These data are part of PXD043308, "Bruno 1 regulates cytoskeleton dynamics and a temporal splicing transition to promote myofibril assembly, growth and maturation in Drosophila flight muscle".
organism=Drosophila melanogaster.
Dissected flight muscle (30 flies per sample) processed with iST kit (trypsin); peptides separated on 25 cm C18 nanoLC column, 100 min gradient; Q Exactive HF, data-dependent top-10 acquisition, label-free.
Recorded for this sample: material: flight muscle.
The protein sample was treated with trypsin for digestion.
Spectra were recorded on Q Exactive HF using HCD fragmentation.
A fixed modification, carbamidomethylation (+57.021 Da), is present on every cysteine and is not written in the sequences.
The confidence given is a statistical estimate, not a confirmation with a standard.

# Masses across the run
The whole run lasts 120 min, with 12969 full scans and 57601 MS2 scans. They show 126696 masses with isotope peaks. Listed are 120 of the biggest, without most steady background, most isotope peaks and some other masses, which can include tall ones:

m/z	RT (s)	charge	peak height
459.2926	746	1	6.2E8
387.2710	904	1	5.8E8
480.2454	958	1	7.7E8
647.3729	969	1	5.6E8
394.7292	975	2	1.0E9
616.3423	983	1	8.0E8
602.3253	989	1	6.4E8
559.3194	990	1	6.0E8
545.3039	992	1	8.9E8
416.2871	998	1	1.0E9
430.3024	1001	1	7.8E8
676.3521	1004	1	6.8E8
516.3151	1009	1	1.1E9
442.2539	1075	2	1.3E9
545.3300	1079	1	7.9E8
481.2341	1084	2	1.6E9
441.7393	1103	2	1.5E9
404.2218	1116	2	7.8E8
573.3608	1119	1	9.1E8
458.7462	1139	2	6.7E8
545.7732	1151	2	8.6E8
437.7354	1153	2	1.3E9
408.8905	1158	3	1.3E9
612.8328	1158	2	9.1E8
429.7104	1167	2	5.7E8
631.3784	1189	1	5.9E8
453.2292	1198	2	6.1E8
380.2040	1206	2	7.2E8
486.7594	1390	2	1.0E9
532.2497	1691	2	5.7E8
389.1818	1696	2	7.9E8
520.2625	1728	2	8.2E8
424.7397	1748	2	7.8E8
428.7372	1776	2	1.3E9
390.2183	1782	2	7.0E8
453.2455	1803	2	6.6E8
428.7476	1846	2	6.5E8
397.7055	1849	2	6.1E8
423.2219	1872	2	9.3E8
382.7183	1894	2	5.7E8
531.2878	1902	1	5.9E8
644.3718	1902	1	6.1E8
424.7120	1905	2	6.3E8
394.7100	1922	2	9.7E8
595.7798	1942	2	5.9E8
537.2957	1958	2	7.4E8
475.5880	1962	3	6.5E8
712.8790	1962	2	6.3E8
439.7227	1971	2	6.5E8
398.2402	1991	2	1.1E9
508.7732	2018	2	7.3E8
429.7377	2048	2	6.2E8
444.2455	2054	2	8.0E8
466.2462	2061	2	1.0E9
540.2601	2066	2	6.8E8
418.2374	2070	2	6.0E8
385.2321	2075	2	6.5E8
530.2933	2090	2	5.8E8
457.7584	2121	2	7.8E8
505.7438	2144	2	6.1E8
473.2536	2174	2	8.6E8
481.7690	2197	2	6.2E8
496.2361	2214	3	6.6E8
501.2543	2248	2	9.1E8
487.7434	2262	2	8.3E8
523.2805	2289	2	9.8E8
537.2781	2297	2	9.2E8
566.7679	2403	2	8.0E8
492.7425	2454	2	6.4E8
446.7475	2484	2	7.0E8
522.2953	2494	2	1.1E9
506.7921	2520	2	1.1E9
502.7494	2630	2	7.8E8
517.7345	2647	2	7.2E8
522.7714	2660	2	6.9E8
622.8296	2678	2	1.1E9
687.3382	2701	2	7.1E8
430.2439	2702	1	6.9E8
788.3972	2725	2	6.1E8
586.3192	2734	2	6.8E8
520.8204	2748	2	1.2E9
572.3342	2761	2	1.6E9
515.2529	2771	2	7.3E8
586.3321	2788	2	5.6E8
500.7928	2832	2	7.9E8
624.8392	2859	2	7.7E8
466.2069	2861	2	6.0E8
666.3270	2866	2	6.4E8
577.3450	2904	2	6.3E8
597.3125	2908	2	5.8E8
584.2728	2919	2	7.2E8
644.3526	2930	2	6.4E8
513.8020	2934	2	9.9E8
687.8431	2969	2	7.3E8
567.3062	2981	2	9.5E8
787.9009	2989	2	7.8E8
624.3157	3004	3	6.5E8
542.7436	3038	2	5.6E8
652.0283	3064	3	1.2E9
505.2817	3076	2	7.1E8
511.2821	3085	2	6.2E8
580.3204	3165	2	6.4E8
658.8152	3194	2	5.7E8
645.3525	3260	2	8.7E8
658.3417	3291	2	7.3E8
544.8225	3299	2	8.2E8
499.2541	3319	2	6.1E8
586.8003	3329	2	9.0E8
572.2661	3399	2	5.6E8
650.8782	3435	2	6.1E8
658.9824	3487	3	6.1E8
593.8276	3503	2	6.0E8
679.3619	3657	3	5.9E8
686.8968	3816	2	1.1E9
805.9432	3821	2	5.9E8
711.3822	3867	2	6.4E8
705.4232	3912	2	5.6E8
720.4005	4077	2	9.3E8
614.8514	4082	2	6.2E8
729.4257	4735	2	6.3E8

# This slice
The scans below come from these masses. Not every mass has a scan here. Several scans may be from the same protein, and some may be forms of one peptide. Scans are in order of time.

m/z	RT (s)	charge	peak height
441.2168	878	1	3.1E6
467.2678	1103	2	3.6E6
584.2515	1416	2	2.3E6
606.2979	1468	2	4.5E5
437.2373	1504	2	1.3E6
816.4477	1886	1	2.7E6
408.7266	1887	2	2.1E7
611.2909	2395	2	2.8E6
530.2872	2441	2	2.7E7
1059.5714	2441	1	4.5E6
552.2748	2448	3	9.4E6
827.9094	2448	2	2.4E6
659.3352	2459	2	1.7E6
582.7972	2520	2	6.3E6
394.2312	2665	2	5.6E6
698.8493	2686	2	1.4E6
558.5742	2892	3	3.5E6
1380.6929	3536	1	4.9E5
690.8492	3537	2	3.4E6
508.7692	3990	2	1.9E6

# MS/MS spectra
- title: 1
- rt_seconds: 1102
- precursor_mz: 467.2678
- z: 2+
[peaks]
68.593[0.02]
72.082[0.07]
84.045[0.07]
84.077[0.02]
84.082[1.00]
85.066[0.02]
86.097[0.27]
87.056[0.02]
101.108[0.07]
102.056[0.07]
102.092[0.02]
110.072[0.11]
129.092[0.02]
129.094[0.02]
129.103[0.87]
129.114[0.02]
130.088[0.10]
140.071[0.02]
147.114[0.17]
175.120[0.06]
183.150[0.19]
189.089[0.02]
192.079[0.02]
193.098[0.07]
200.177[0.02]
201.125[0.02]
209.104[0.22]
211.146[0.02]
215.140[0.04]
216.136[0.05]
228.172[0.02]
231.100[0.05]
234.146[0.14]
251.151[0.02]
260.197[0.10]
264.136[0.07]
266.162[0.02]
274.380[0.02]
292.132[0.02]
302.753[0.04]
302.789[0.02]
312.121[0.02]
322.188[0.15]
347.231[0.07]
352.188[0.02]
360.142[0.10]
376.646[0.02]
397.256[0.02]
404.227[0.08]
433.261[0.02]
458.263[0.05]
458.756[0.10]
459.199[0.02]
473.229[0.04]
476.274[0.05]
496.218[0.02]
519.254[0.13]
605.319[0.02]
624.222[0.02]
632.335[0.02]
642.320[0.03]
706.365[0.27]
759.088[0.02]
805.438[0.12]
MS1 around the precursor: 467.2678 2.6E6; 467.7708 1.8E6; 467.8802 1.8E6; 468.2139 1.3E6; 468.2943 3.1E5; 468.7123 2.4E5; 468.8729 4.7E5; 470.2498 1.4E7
Assigned peaks:
147.114 y1
234.146 y2
347.231 y3
476.274 y4
605.319 y5
706.365 y6
805.438 y7
228.172 b2
458.263 b4
129.103 y1-18
130.088 y1-17
216.136 y2-18
211.146 b2-17
101.108 a1
200.177 a2
458.756 parent-17(2+)
360.142 int(TEE)
473.229 int(TEEL)
72.082 imm. V
84.045 imm. E-18
84.082 imm. K-17
86.097 imm. L/I
102.056 imm. E
Candidate peptides:
* KVTEELSK, confident, 99%

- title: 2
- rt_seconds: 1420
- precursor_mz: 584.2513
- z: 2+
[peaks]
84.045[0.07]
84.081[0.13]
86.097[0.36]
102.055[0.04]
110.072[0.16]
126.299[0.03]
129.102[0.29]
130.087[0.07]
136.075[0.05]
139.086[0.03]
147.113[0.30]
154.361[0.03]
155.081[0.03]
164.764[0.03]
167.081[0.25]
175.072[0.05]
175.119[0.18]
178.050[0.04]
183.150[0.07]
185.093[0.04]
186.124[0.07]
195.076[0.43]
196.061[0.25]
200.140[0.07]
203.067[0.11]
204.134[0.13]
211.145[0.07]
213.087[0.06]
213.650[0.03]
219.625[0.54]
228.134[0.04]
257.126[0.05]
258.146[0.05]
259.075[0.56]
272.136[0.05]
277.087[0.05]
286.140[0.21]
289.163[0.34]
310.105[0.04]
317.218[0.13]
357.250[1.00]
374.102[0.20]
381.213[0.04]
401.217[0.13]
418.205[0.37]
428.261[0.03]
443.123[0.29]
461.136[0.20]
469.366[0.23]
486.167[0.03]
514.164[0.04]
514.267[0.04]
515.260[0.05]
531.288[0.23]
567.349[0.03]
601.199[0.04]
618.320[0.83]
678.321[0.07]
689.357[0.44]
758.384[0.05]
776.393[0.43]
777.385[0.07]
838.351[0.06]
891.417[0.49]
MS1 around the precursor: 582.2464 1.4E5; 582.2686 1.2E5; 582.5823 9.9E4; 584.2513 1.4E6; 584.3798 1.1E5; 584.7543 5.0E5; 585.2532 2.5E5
Assigned peaks:
175.119 y1
289.163 y2
418.205 y3
531.288 y4
618.320 y5
689.357 y6
776.393 y7
891.417 y8
277.087 b2
272.136 y2-17
514.267 y4-17
758.384 y7-18
213.087 b2-64
259.075 b2-18
374.102 b3-18
461.136 b4-18
102.055 a1
175.072 int(DS-28)
203.067 int(DS)
84.045 imm. E-18
86.097 imm. L/I
Candidate peptides:
* EM(+15.99)DSASIENR, confident, 99%

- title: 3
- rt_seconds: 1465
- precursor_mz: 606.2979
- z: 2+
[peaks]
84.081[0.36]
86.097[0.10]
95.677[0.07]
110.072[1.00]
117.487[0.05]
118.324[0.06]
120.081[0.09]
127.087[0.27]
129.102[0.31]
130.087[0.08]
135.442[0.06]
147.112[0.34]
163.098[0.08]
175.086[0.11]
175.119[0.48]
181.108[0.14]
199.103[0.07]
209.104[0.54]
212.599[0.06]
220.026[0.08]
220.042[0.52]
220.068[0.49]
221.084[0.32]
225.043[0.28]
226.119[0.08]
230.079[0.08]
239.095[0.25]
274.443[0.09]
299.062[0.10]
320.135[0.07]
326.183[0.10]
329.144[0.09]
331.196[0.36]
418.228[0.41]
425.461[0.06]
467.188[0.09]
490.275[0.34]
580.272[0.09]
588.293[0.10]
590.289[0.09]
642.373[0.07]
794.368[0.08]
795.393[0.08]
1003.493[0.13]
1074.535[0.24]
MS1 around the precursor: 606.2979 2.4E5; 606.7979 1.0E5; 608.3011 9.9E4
Assigned peaks:
147.112 y1
331.196 y3
418.228 y4
1003.493 y9
1074.535 y10
209.104 b2
467.188 b4
580.272 b5
794.368 b7
129.102 y1-18
130.087 y1-17
320.135 b3-18
181.108 a2
84.081 imm. K-17
86.097 imm. L/I
110.072 imm. H
Candidate peptides:
* HAEEIVDSPSK, confident, 99%

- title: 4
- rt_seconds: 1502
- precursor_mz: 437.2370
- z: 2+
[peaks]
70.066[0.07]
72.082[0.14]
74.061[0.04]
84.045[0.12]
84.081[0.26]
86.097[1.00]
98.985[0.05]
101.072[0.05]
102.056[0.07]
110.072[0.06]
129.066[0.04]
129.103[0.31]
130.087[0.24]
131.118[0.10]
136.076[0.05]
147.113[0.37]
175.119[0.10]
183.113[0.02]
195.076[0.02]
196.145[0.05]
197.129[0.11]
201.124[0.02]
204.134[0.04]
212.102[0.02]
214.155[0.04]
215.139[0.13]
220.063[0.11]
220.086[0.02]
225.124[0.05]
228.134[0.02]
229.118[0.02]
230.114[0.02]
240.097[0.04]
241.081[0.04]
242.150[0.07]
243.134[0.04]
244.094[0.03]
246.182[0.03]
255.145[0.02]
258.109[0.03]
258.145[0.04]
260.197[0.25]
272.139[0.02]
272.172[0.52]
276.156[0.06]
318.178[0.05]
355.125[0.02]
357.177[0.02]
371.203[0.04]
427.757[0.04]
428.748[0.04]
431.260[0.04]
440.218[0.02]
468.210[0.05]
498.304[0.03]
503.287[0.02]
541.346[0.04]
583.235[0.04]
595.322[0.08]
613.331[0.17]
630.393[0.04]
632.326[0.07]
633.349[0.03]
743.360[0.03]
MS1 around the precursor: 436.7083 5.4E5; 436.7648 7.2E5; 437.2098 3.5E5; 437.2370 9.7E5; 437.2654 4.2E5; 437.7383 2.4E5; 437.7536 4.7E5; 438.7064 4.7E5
Assigned peaks:
147.113 y1
276.156 y2
503.287 y4
632.326 y5
242.150 b2
129.103 y1-18
130.087 y1-17
258.145 y2-18
743.360 y6-17
225.124 b2-17
468.210 b4-17
214.155 a2
357.177 int(ENI)
84.045 imm. E-18
84.081 imm. K-17
86.097 imm. L/I
101.072 imm. Q
102.056 imm. E
Candidate peptides:
* LQENIEK, tentative, 55%

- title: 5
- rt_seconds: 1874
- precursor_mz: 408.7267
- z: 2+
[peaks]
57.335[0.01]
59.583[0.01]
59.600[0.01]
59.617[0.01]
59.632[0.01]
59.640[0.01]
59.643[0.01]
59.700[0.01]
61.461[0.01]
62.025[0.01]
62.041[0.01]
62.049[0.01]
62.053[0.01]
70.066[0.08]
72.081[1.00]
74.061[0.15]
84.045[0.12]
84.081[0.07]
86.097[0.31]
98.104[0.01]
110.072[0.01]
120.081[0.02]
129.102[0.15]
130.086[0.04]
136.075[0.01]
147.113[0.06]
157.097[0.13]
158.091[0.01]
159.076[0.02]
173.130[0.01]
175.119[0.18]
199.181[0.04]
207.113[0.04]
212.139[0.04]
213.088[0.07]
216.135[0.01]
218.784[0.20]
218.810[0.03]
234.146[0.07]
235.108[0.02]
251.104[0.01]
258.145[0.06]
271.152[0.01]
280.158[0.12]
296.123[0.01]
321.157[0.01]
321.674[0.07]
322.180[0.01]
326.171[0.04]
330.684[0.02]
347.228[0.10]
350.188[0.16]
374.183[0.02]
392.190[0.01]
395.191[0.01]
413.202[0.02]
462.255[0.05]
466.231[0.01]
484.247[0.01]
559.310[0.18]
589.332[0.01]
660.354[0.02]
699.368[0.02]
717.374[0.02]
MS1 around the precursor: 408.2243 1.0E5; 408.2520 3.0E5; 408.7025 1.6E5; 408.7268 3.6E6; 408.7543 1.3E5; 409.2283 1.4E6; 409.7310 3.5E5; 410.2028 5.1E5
Assigned peaks:
147.113 y1
234.146 y2
347.228 y3
462.255 y4
559.310 y5
280.158 y5(2+)
660.354 y6
330.684 y6(2+)
717.374 y7
157.097 b2
258.145 b3
130.086 y1-17
216.135 y2-18
271.152 y5-18(2+)
321.674 y6-18(2+)
699.368 y7-18
350.188 y7-18(2+)
129.102 a2
159.076 int(GT)
213.088 int(PD)
326.171 int(PDL)
413.202 int(PDLS)
70.066 imm. P
72.081 imm. V
74.061 imm. T
84.081 imm. K-17
86.097 imm. L/I
Candidate peptides:
* VGTPDLSK, confident, 99%

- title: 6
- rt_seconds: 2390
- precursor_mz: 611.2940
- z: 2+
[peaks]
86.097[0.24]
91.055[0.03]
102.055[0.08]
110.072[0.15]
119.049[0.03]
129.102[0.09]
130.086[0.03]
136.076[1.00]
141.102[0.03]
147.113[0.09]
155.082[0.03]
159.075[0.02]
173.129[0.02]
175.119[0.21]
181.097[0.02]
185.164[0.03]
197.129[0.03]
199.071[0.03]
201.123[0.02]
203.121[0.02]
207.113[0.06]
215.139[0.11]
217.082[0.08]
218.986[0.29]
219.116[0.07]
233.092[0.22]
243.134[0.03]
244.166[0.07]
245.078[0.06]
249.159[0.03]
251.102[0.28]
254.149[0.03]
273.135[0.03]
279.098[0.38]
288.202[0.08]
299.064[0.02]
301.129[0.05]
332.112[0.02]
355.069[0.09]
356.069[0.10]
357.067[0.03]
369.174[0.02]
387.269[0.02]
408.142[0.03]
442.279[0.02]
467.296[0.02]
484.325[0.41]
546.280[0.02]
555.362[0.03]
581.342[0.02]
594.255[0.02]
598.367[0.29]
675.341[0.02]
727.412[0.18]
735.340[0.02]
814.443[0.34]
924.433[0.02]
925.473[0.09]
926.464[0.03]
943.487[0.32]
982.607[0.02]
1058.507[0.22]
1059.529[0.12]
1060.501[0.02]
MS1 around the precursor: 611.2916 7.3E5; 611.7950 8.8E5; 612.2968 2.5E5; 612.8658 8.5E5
Assigned peaks:
175.119 y1
288.202 y2
387.269 y3
484.325 y4
598.367 y5
727.412 y6
814.443 y7
943.487 y8
1058.507 y9
279.098 b2
408.142 b3
467.296 y4-17
581.342 y5-17
925.473 y8-18
926.464 y8-17
251.102 a2
197.129 int(PV)
199.071 int(ES-18)
217.082 int(ES)
245.078 int(DE)
332.112 int(DES)
86.097 imm. L/I
102.055 imm. E
136.076 imm. Y
Candidate peptides:
* YDESENPVIR, confident, 99%

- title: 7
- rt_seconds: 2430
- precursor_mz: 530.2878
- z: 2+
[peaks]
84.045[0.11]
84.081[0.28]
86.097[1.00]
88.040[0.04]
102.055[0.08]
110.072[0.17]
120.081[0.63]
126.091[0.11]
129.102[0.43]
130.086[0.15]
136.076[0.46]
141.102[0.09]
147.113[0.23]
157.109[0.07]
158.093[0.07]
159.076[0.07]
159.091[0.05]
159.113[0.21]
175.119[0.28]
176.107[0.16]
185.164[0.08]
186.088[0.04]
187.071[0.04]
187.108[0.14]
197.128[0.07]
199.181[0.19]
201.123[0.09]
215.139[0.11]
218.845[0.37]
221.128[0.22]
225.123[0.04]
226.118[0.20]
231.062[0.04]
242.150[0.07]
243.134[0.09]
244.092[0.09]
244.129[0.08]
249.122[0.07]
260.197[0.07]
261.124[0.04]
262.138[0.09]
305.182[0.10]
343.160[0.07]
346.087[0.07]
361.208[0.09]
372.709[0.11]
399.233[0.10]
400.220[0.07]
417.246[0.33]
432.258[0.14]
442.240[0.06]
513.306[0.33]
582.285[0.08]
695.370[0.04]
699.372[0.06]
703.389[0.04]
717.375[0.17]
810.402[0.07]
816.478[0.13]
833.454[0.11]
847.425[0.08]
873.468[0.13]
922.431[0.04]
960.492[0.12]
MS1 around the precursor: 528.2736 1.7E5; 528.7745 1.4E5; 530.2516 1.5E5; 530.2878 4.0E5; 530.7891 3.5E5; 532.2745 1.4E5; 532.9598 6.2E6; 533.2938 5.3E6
Assigned peaks:
147.113 y1
262.138 y2
361.208 y3
717.375 y6
873.468 y8
960.492 y9
187.108 b2
244.129 b3
699.372 b7
129.102 y1-18
130.086 y1-17
226.118 b3-18
159.113 a2
343.160 int(VDQ)
84.045 imm. Q-17
84.081 imm. K-17
86.097 imm. L/I
88.040 imm. D
Candidate peptides:
* VSGVDQIVDK, confident, 99%
Looks chimeric with: FTDINYTGK/2 at m/z 529.76, with b2 249.122, y3 305.182, y5 582.285, y6 695.370, y7 810.402

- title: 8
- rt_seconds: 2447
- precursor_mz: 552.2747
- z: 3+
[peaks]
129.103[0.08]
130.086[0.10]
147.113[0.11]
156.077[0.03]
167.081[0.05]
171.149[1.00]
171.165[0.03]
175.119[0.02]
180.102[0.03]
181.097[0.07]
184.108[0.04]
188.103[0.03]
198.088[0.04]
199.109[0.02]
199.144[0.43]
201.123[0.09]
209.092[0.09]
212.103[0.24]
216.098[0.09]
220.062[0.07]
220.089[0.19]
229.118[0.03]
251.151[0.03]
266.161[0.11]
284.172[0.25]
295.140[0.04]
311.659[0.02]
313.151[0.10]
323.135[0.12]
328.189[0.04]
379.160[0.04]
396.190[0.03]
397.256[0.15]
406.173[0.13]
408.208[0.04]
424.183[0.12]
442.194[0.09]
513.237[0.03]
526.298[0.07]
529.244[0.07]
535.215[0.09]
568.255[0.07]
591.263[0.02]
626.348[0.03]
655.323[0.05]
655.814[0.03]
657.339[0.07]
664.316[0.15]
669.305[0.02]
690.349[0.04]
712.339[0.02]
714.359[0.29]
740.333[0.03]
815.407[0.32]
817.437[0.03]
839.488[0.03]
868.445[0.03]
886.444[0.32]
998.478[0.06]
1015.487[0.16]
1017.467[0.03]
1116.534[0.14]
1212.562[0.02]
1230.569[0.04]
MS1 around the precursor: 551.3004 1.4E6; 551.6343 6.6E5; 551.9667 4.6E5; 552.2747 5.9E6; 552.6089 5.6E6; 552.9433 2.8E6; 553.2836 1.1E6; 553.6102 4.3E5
Assigned peaks:
147.113 y1
284.172 y2
397.256 y3
526.298 y4
657.339 y5
714.359 y6
815.407 y7
408.208 y7(2+)
886.444 y8
1015.487 y9
1116.534 y10
1230.569 y11
664.316 y12(2+)
199.144 b2
328.189 b3
998.478 b10
129.103 y1-18
130.086 y1-17
266.161 y2-18
1212.562 y11-18
171.149 a2
184.108 int(PN-28)
188.103 int(NT-28)
198.088 int(NT-18)
201.123 int(VE-28)
212.103 int(PN)
216.098 int(NT)
229.118 int(VE)
251.151 int(LH)
295.140 int(PNT-18)
313.151 int(PNT)
442.194 int(EPNT)
Candidate peptides:
* VVEPNTEATGMELHK, confident, 99%

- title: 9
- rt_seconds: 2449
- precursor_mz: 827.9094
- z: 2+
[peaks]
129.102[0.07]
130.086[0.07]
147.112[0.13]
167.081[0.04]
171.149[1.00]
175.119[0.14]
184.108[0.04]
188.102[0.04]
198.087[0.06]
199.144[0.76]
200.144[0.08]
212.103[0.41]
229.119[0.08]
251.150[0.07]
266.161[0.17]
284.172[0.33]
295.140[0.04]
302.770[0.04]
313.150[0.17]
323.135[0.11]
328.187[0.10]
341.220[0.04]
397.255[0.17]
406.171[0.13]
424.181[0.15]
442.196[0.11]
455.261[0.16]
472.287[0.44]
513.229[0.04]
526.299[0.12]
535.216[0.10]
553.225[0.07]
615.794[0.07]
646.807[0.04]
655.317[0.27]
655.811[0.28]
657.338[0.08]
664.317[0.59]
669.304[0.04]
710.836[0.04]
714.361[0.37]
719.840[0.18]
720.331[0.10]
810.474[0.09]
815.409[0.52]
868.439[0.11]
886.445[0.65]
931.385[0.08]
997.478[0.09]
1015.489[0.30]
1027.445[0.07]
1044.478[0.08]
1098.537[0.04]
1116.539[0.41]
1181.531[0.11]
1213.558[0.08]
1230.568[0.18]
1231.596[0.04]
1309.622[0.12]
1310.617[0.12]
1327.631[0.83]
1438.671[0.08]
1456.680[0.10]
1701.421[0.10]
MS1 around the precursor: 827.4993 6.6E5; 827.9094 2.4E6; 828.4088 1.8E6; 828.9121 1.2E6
The same neutral mass as scan 8, at another charge and at about the same time. The peaks in common include that scan's y5, y6, y7, y8, y9, y10, y11 and y12(2+).
Assigned peaks:
147.112 y1
284.172 y2
397.255 y3
526.299 y4
657.338 y5
714.361 y6
815.409 y7
886.445 y8
1015.489 y9
1116.539 y10
1230.568 y11
615.794 y11(2+)
1327.631 y12
664.317 y12(2+)
1456.680 y13
199.144 b2
328.187 b3
129.102 y1-18
130.086 y1-17
266.161 y2-18
868.439 y8-18
997.478 y9-18
1213.558 y11-17
1309.622 y12-18
655.317 y12-18(2+)
655.811 y12-17(2+)
1438.671 y13-18
719.840 y13-18(2+)
720.331 y13-17(2+)
171.149 a2
184.108 int(PN-28)
212.103 int(PN)
229.119 int(VE)
251.150 int(LH)
295.140 int(PNT-18)
313.150 int(PNT)
442.196 int(EPNT)
513.229 int(PNTEA)
1310.617 y12-18 isotope
Candidate peptides:
* VVEPNTEATGMELHK, confident, 99%

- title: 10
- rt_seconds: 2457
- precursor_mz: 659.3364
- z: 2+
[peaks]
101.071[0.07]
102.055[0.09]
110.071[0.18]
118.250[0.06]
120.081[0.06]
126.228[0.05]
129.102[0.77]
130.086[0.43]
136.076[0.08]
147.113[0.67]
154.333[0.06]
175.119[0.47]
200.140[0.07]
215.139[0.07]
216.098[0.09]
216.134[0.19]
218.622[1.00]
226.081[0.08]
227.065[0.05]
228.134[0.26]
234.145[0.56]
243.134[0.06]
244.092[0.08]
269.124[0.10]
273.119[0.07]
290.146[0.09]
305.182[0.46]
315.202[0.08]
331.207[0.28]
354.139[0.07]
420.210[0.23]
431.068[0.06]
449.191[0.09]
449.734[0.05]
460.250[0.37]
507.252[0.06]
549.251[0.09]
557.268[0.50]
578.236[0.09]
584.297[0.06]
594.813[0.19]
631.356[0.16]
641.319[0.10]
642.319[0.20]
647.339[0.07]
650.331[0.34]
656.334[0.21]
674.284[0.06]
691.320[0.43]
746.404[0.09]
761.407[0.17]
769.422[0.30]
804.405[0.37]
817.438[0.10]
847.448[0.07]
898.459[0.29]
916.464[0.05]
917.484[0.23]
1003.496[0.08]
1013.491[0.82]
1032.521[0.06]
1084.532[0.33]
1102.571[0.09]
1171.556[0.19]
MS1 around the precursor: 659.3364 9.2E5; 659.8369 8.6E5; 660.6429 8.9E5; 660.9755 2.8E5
Assigned peaks:
147.113 y1
234.145 y2
305.182 y3
420.210 y4
549.251 y5
761.407 y7
1032.521 y10
594.813 y11(2+)
557.268 b5
656.334 b6
769.422 b7
898.459 b8
449.734 b8(2+)
1013.491 b9
507.252 b9(2+)
1084.532 b10
1171.556 b11
129.102 y1-18
130.086 y1-17
216.134 y2-18
269.124 b2-17
102.055 a1
650.331 parent-18(2+)
215.139 int(LE-28)
243.134 int(LE)
Candidate peptides:
* ERVGDVLEDASK, confident, 99%

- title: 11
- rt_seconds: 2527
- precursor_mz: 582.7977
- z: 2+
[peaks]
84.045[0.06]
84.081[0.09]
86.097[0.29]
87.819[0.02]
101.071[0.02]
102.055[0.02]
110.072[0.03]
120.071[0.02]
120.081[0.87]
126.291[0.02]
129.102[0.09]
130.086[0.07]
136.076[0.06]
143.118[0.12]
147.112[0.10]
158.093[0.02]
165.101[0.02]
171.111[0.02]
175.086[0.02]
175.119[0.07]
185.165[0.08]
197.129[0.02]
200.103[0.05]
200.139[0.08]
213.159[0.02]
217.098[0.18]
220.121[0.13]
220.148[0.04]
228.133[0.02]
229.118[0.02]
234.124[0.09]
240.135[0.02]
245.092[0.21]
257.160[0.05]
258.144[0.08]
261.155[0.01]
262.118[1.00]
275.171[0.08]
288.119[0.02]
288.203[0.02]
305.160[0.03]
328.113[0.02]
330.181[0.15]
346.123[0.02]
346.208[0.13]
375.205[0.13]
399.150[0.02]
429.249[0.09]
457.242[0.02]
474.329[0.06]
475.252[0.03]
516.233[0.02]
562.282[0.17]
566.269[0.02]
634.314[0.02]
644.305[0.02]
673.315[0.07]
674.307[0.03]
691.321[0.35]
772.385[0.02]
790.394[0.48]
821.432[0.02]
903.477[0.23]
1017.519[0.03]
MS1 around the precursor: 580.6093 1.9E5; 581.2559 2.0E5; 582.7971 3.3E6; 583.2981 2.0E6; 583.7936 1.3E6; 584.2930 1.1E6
Assigned peaks:
147.112 y1
275.171 y2
346.208 y3
475.252 y4
562.282 y5
691.321 y6
790.394 y7
903.477 y8
1017.519 y9
262.118 b2
375.205 b3
129.102 y1-18
130.086 y1-17
257.160 y2-18
258.144 y2-17
772.385 y7-18
245.092 b2-17
457.242 b4-17
673.315 b6-17
234.124 a2
185.165 int(IV-28)
200.103 int(AQ)
200.139 int(NI-28)
213.159 int(IV)
228.133 int(NI)
229.118 int(VE)
288.119 int(SEA)
328.113 int(ESE-18)
346.123 int(ESE)
84.045 imm. E-18
84.081 imm. K-17
86.097 imm. L/I
101.071 imm. Q
102.055 imm. E
120.081 imm. F
Candidate peptides:
* FNIVESEAQK, confident, 99%

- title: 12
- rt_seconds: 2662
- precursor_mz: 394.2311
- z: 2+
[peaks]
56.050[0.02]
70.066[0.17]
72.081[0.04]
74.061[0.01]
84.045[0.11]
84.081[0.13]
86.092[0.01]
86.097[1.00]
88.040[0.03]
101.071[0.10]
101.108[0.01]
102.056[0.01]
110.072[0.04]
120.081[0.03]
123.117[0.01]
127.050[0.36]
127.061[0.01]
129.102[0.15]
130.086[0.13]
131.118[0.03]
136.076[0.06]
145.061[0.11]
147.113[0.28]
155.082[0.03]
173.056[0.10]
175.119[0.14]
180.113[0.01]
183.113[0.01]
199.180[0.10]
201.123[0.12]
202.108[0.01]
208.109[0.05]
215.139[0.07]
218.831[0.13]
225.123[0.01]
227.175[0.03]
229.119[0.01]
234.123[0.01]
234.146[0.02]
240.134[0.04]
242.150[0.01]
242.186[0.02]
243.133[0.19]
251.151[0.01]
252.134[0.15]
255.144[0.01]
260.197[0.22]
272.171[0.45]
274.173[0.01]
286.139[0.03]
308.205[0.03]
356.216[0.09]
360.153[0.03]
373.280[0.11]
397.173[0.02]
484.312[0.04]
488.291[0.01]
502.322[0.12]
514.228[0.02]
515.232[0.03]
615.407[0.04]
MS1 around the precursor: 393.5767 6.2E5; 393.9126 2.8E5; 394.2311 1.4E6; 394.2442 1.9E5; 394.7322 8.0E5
Assigned peaks:
147.113 y1
260.197 y2
373.280 y3
502.322 y4
615.407 y5
308.205 y5(2+)
173.056 b2
286.139 b3
129.102 y1-18
130.086 y1-17
242.186 y2-18
484.312 y4-18
397.173 b4-18
145.061 a2
199.180 int(IL-28)
201.123 int(DL-28)
215.139 int(LE-28)
225.123 int(LE-18)
227.175 int(IL)
229.119 int(DL)
243.133 int(LE)
356.216 int(LEI)
84.045 imm. E-18
84.081 imm. K-17
86.097 imm. L/I
88.040 imm. D
101.108 imm. K
102.056 imm. E
Candidate peptides:
* GDLEILK, tentative, 50%
* GDIELLK, tentative, 50%
I/L variants: identical fragment masses.

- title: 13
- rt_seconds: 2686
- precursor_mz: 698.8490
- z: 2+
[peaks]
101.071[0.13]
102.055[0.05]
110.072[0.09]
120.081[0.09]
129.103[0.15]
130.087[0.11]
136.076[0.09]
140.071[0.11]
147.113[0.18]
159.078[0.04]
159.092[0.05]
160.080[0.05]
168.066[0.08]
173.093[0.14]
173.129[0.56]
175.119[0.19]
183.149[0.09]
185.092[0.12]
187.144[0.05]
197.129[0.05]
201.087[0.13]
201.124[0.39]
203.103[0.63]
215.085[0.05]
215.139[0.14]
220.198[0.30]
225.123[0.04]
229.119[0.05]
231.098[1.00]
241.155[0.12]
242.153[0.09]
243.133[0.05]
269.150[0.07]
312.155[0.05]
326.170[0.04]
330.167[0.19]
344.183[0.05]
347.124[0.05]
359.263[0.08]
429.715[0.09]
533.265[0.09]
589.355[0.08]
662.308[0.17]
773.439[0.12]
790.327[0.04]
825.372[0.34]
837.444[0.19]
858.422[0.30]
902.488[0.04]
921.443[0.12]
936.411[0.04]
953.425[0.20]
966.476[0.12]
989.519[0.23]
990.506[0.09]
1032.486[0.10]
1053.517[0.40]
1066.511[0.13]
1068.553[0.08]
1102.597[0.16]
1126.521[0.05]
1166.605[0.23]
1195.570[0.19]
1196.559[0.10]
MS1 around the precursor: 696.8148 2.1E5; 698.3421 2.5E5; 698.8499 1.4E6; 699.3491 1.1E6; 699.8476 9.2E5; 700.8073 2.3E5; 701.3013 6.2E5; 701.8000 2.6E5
Assigned peaks:
147.113 y1
359.263 y3
589.355 y5
837.444 y7
966.476 y8
1053.517 y9
1166.605 y10
231.098 b2
344.183 b3
129.103 y1-18
130.087 y1-17
773.439 y7-64
902.488 y8-64
989.519 y9-64
1102.597 y10-64
326.170 b3-18
790.327 b7-18
203.103 a2
102.055 imm. E
Candidate peptides:
* TELSETM(+15.99)TELVK, confident, 99%
Looks chimeric with: TVELQYEEAASR/2 at m/z 698.34, with y1 175.119, b2 201.124, b3 330.167, y6 662.308, y7 825.372, y10 1195.570

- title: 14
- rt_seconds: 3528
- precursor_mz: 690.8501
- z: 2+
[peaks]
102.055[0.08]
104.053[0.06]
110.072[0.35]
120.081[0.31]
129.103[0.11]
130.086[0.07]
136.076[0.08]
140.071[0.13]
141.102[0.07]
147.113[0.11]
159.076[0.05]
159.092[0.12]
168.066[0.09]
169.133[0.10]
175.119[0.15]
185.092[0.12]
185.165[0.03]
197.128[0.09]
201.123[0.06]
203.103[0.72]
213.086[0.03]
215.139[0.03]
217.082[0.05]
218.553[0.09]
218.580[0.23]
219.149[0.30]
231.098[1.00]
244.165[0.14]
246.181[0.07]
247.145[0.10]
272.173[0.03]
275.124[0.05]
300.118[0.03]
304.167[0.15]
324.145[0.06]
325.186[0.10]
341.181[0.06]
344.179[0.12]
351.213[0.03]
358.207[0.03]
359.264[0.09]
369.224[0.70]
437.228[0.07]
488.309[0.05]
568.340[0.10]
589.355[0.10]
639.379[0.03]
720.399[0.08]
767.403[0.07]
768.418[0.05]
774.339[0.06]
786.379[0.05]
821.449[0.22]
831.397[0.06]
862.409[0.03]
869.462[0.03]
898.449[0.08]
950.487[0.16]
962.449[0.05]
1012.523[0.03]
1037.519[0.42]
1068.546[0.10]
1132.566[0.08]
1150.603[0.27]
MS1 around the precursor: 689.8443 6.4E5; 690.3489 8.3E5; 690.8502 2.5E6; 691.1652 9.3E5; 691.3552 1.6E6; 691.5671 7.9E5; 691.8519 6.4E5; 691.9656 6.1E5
Against scan 13, this peptide measures about 16.00 Da lighter. Shared peaks include that scan's b2, b3, y1, y3 and y5. Shifted by that mass: that scan's y7 to 821.449, y8 to 950.487, y9 to 1037.519, y10 to 1150.603.
Assigned peaks:
147.113 y1
246.181 y2
359.264 y3
488.309 y4
589.355 y5
720.399 y6
821.449 y7
950.487 y8
1037.519 y9
1150.603 y10
231.098 b2
344.179 b3
129.103 y1-18
130.086 y1-17
213.086 b2-18
774.339 b7-18
203.103 a2
201.123 int(LS)
217.082 int(SE)
102.055 imm. E
104.053 imm. M
Candidate peptides:
* TELSETMTELVK, confident, 99%

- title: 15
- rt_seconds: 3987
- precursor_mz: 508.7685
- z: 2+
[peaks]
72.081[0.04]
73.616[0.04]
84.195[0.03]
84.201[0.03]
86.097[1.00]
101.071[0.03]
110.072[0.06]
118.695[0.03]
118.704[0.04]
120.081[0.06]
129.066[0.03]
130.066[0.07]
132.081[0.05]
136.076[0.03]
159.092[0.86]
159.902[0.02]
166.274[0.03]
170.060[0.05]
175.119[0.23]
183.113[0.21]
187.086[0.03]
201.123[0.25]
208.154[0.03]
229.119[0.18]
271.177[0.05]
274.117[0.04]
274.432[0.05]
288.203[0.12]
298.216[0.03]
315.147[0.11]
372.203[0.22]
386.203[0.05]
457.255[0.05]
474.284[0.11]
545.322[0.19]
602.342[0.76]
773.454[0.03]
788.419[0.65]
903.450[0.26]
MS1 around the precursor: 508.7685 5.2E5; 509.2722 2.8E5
Assigned peaks:
175.119 y1
288.203 y2
474.284 y3
545.322 y4
602.342 y5
788.419 y6
903.450 y7
229.119 b2
271.177 y2-17
457.255 y3-17
386.203 y6-17(2+)
201.123 a2
101.071 int(GA-28)
129.066 int(GA)
315.147 int(WGA)
86.097 imm. L/I
159.092 imm. W
Candidate peptides:
* LDWGAWIR, confident, 99%

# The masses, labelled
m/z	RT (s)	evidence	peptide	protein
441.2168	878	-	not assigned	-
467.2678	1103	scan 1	KVTEELSK	Mitochondrial import inner membrane translocase subunit TIM44 (Q8IHE3)
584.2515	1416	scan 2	EM(+15.99)DSASIENR	Mitochondrial import inner membrane translocase subunit TIM44 (Q8IHE3)
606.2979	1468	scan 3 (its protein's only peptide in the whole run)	HAEEIVDSPSK	Msr-110 (rests on one peptide)
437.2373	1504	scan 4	LQENIEK (uncertain)	LD29322p (Q9VH64), if the peptide is right
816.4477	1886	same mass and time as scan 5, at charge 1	VGTPDLSK	Mtpbeta
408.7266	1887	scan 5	VGTPDLSK	Mtpbeta
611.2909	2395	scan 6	YDESENPVIR	Mitochondrial import inner membrane translocase subunit TIM44 (Q8IHE3)
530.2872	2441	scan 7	VSGVDQIVDK	Mtpbeta
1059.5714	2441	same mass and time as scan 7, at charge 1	VSGVDQIVDK	Mtpbeta
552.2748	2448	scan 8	VVEPNTEATGMELHK	Mitochondrial import inner membrane translocase subunit TIM44 (Q8IHE3)
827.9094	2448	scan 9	VVEPNTEATGMELHK	Mitochondrial import inner membrane translocase subunit TIM44 (Q8IHE3)
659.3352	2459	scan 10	ERVGDVLEDASK	Mitochondrial import inner membrane translocase subunit TIM44 (Q8IHE3)
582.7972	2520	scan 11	FNIVESEAQK	Mitochondrial import inner membrane translocase subunit TIM44 (Q8IHE3)
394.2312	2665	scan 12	GDLEILK (I or L uncertain)	Mitochondrial import inner membrane translocase subunit TIM44 (Q8IHE3)
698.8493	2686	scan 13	TELSETM(+15.99)TELVK	Mitochondrial import inner membrane translocase subunit TIM44 (Q8IHE3)
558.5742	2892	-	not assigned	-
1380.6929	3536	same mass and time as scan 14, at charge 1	TELSETMTELVK	Mitochondrial import inner membrane translocase subunit TIM44 (Q8IHE3)
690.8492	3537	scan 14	TELSETMTELVK	Mitochondrial import inner membrane translocase subunit TIM44 (Q8IHE3)
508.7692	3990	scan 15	LDWGAWIR	mRpL35

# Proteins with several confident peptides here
- Scans 1, 2, 6, 8, 9, 10, 11, 12, 13 and 14: 8 peptides of Mitochondrial import inner membrane translocase subunit TIM44 (CG11779, Q8IHE3). These scans cover residues 117-126, 140-151, 157-164, 199-208, 230-244, 272-281, 301-312 and 341-347 of its 459 residues.
- Scans 5 and 7: 2 peptides of acetyl-CoA C-acyltransferase (Mtpbeta, O77466). These scans cover residues 259-268 and 400-407 of its 469 residues.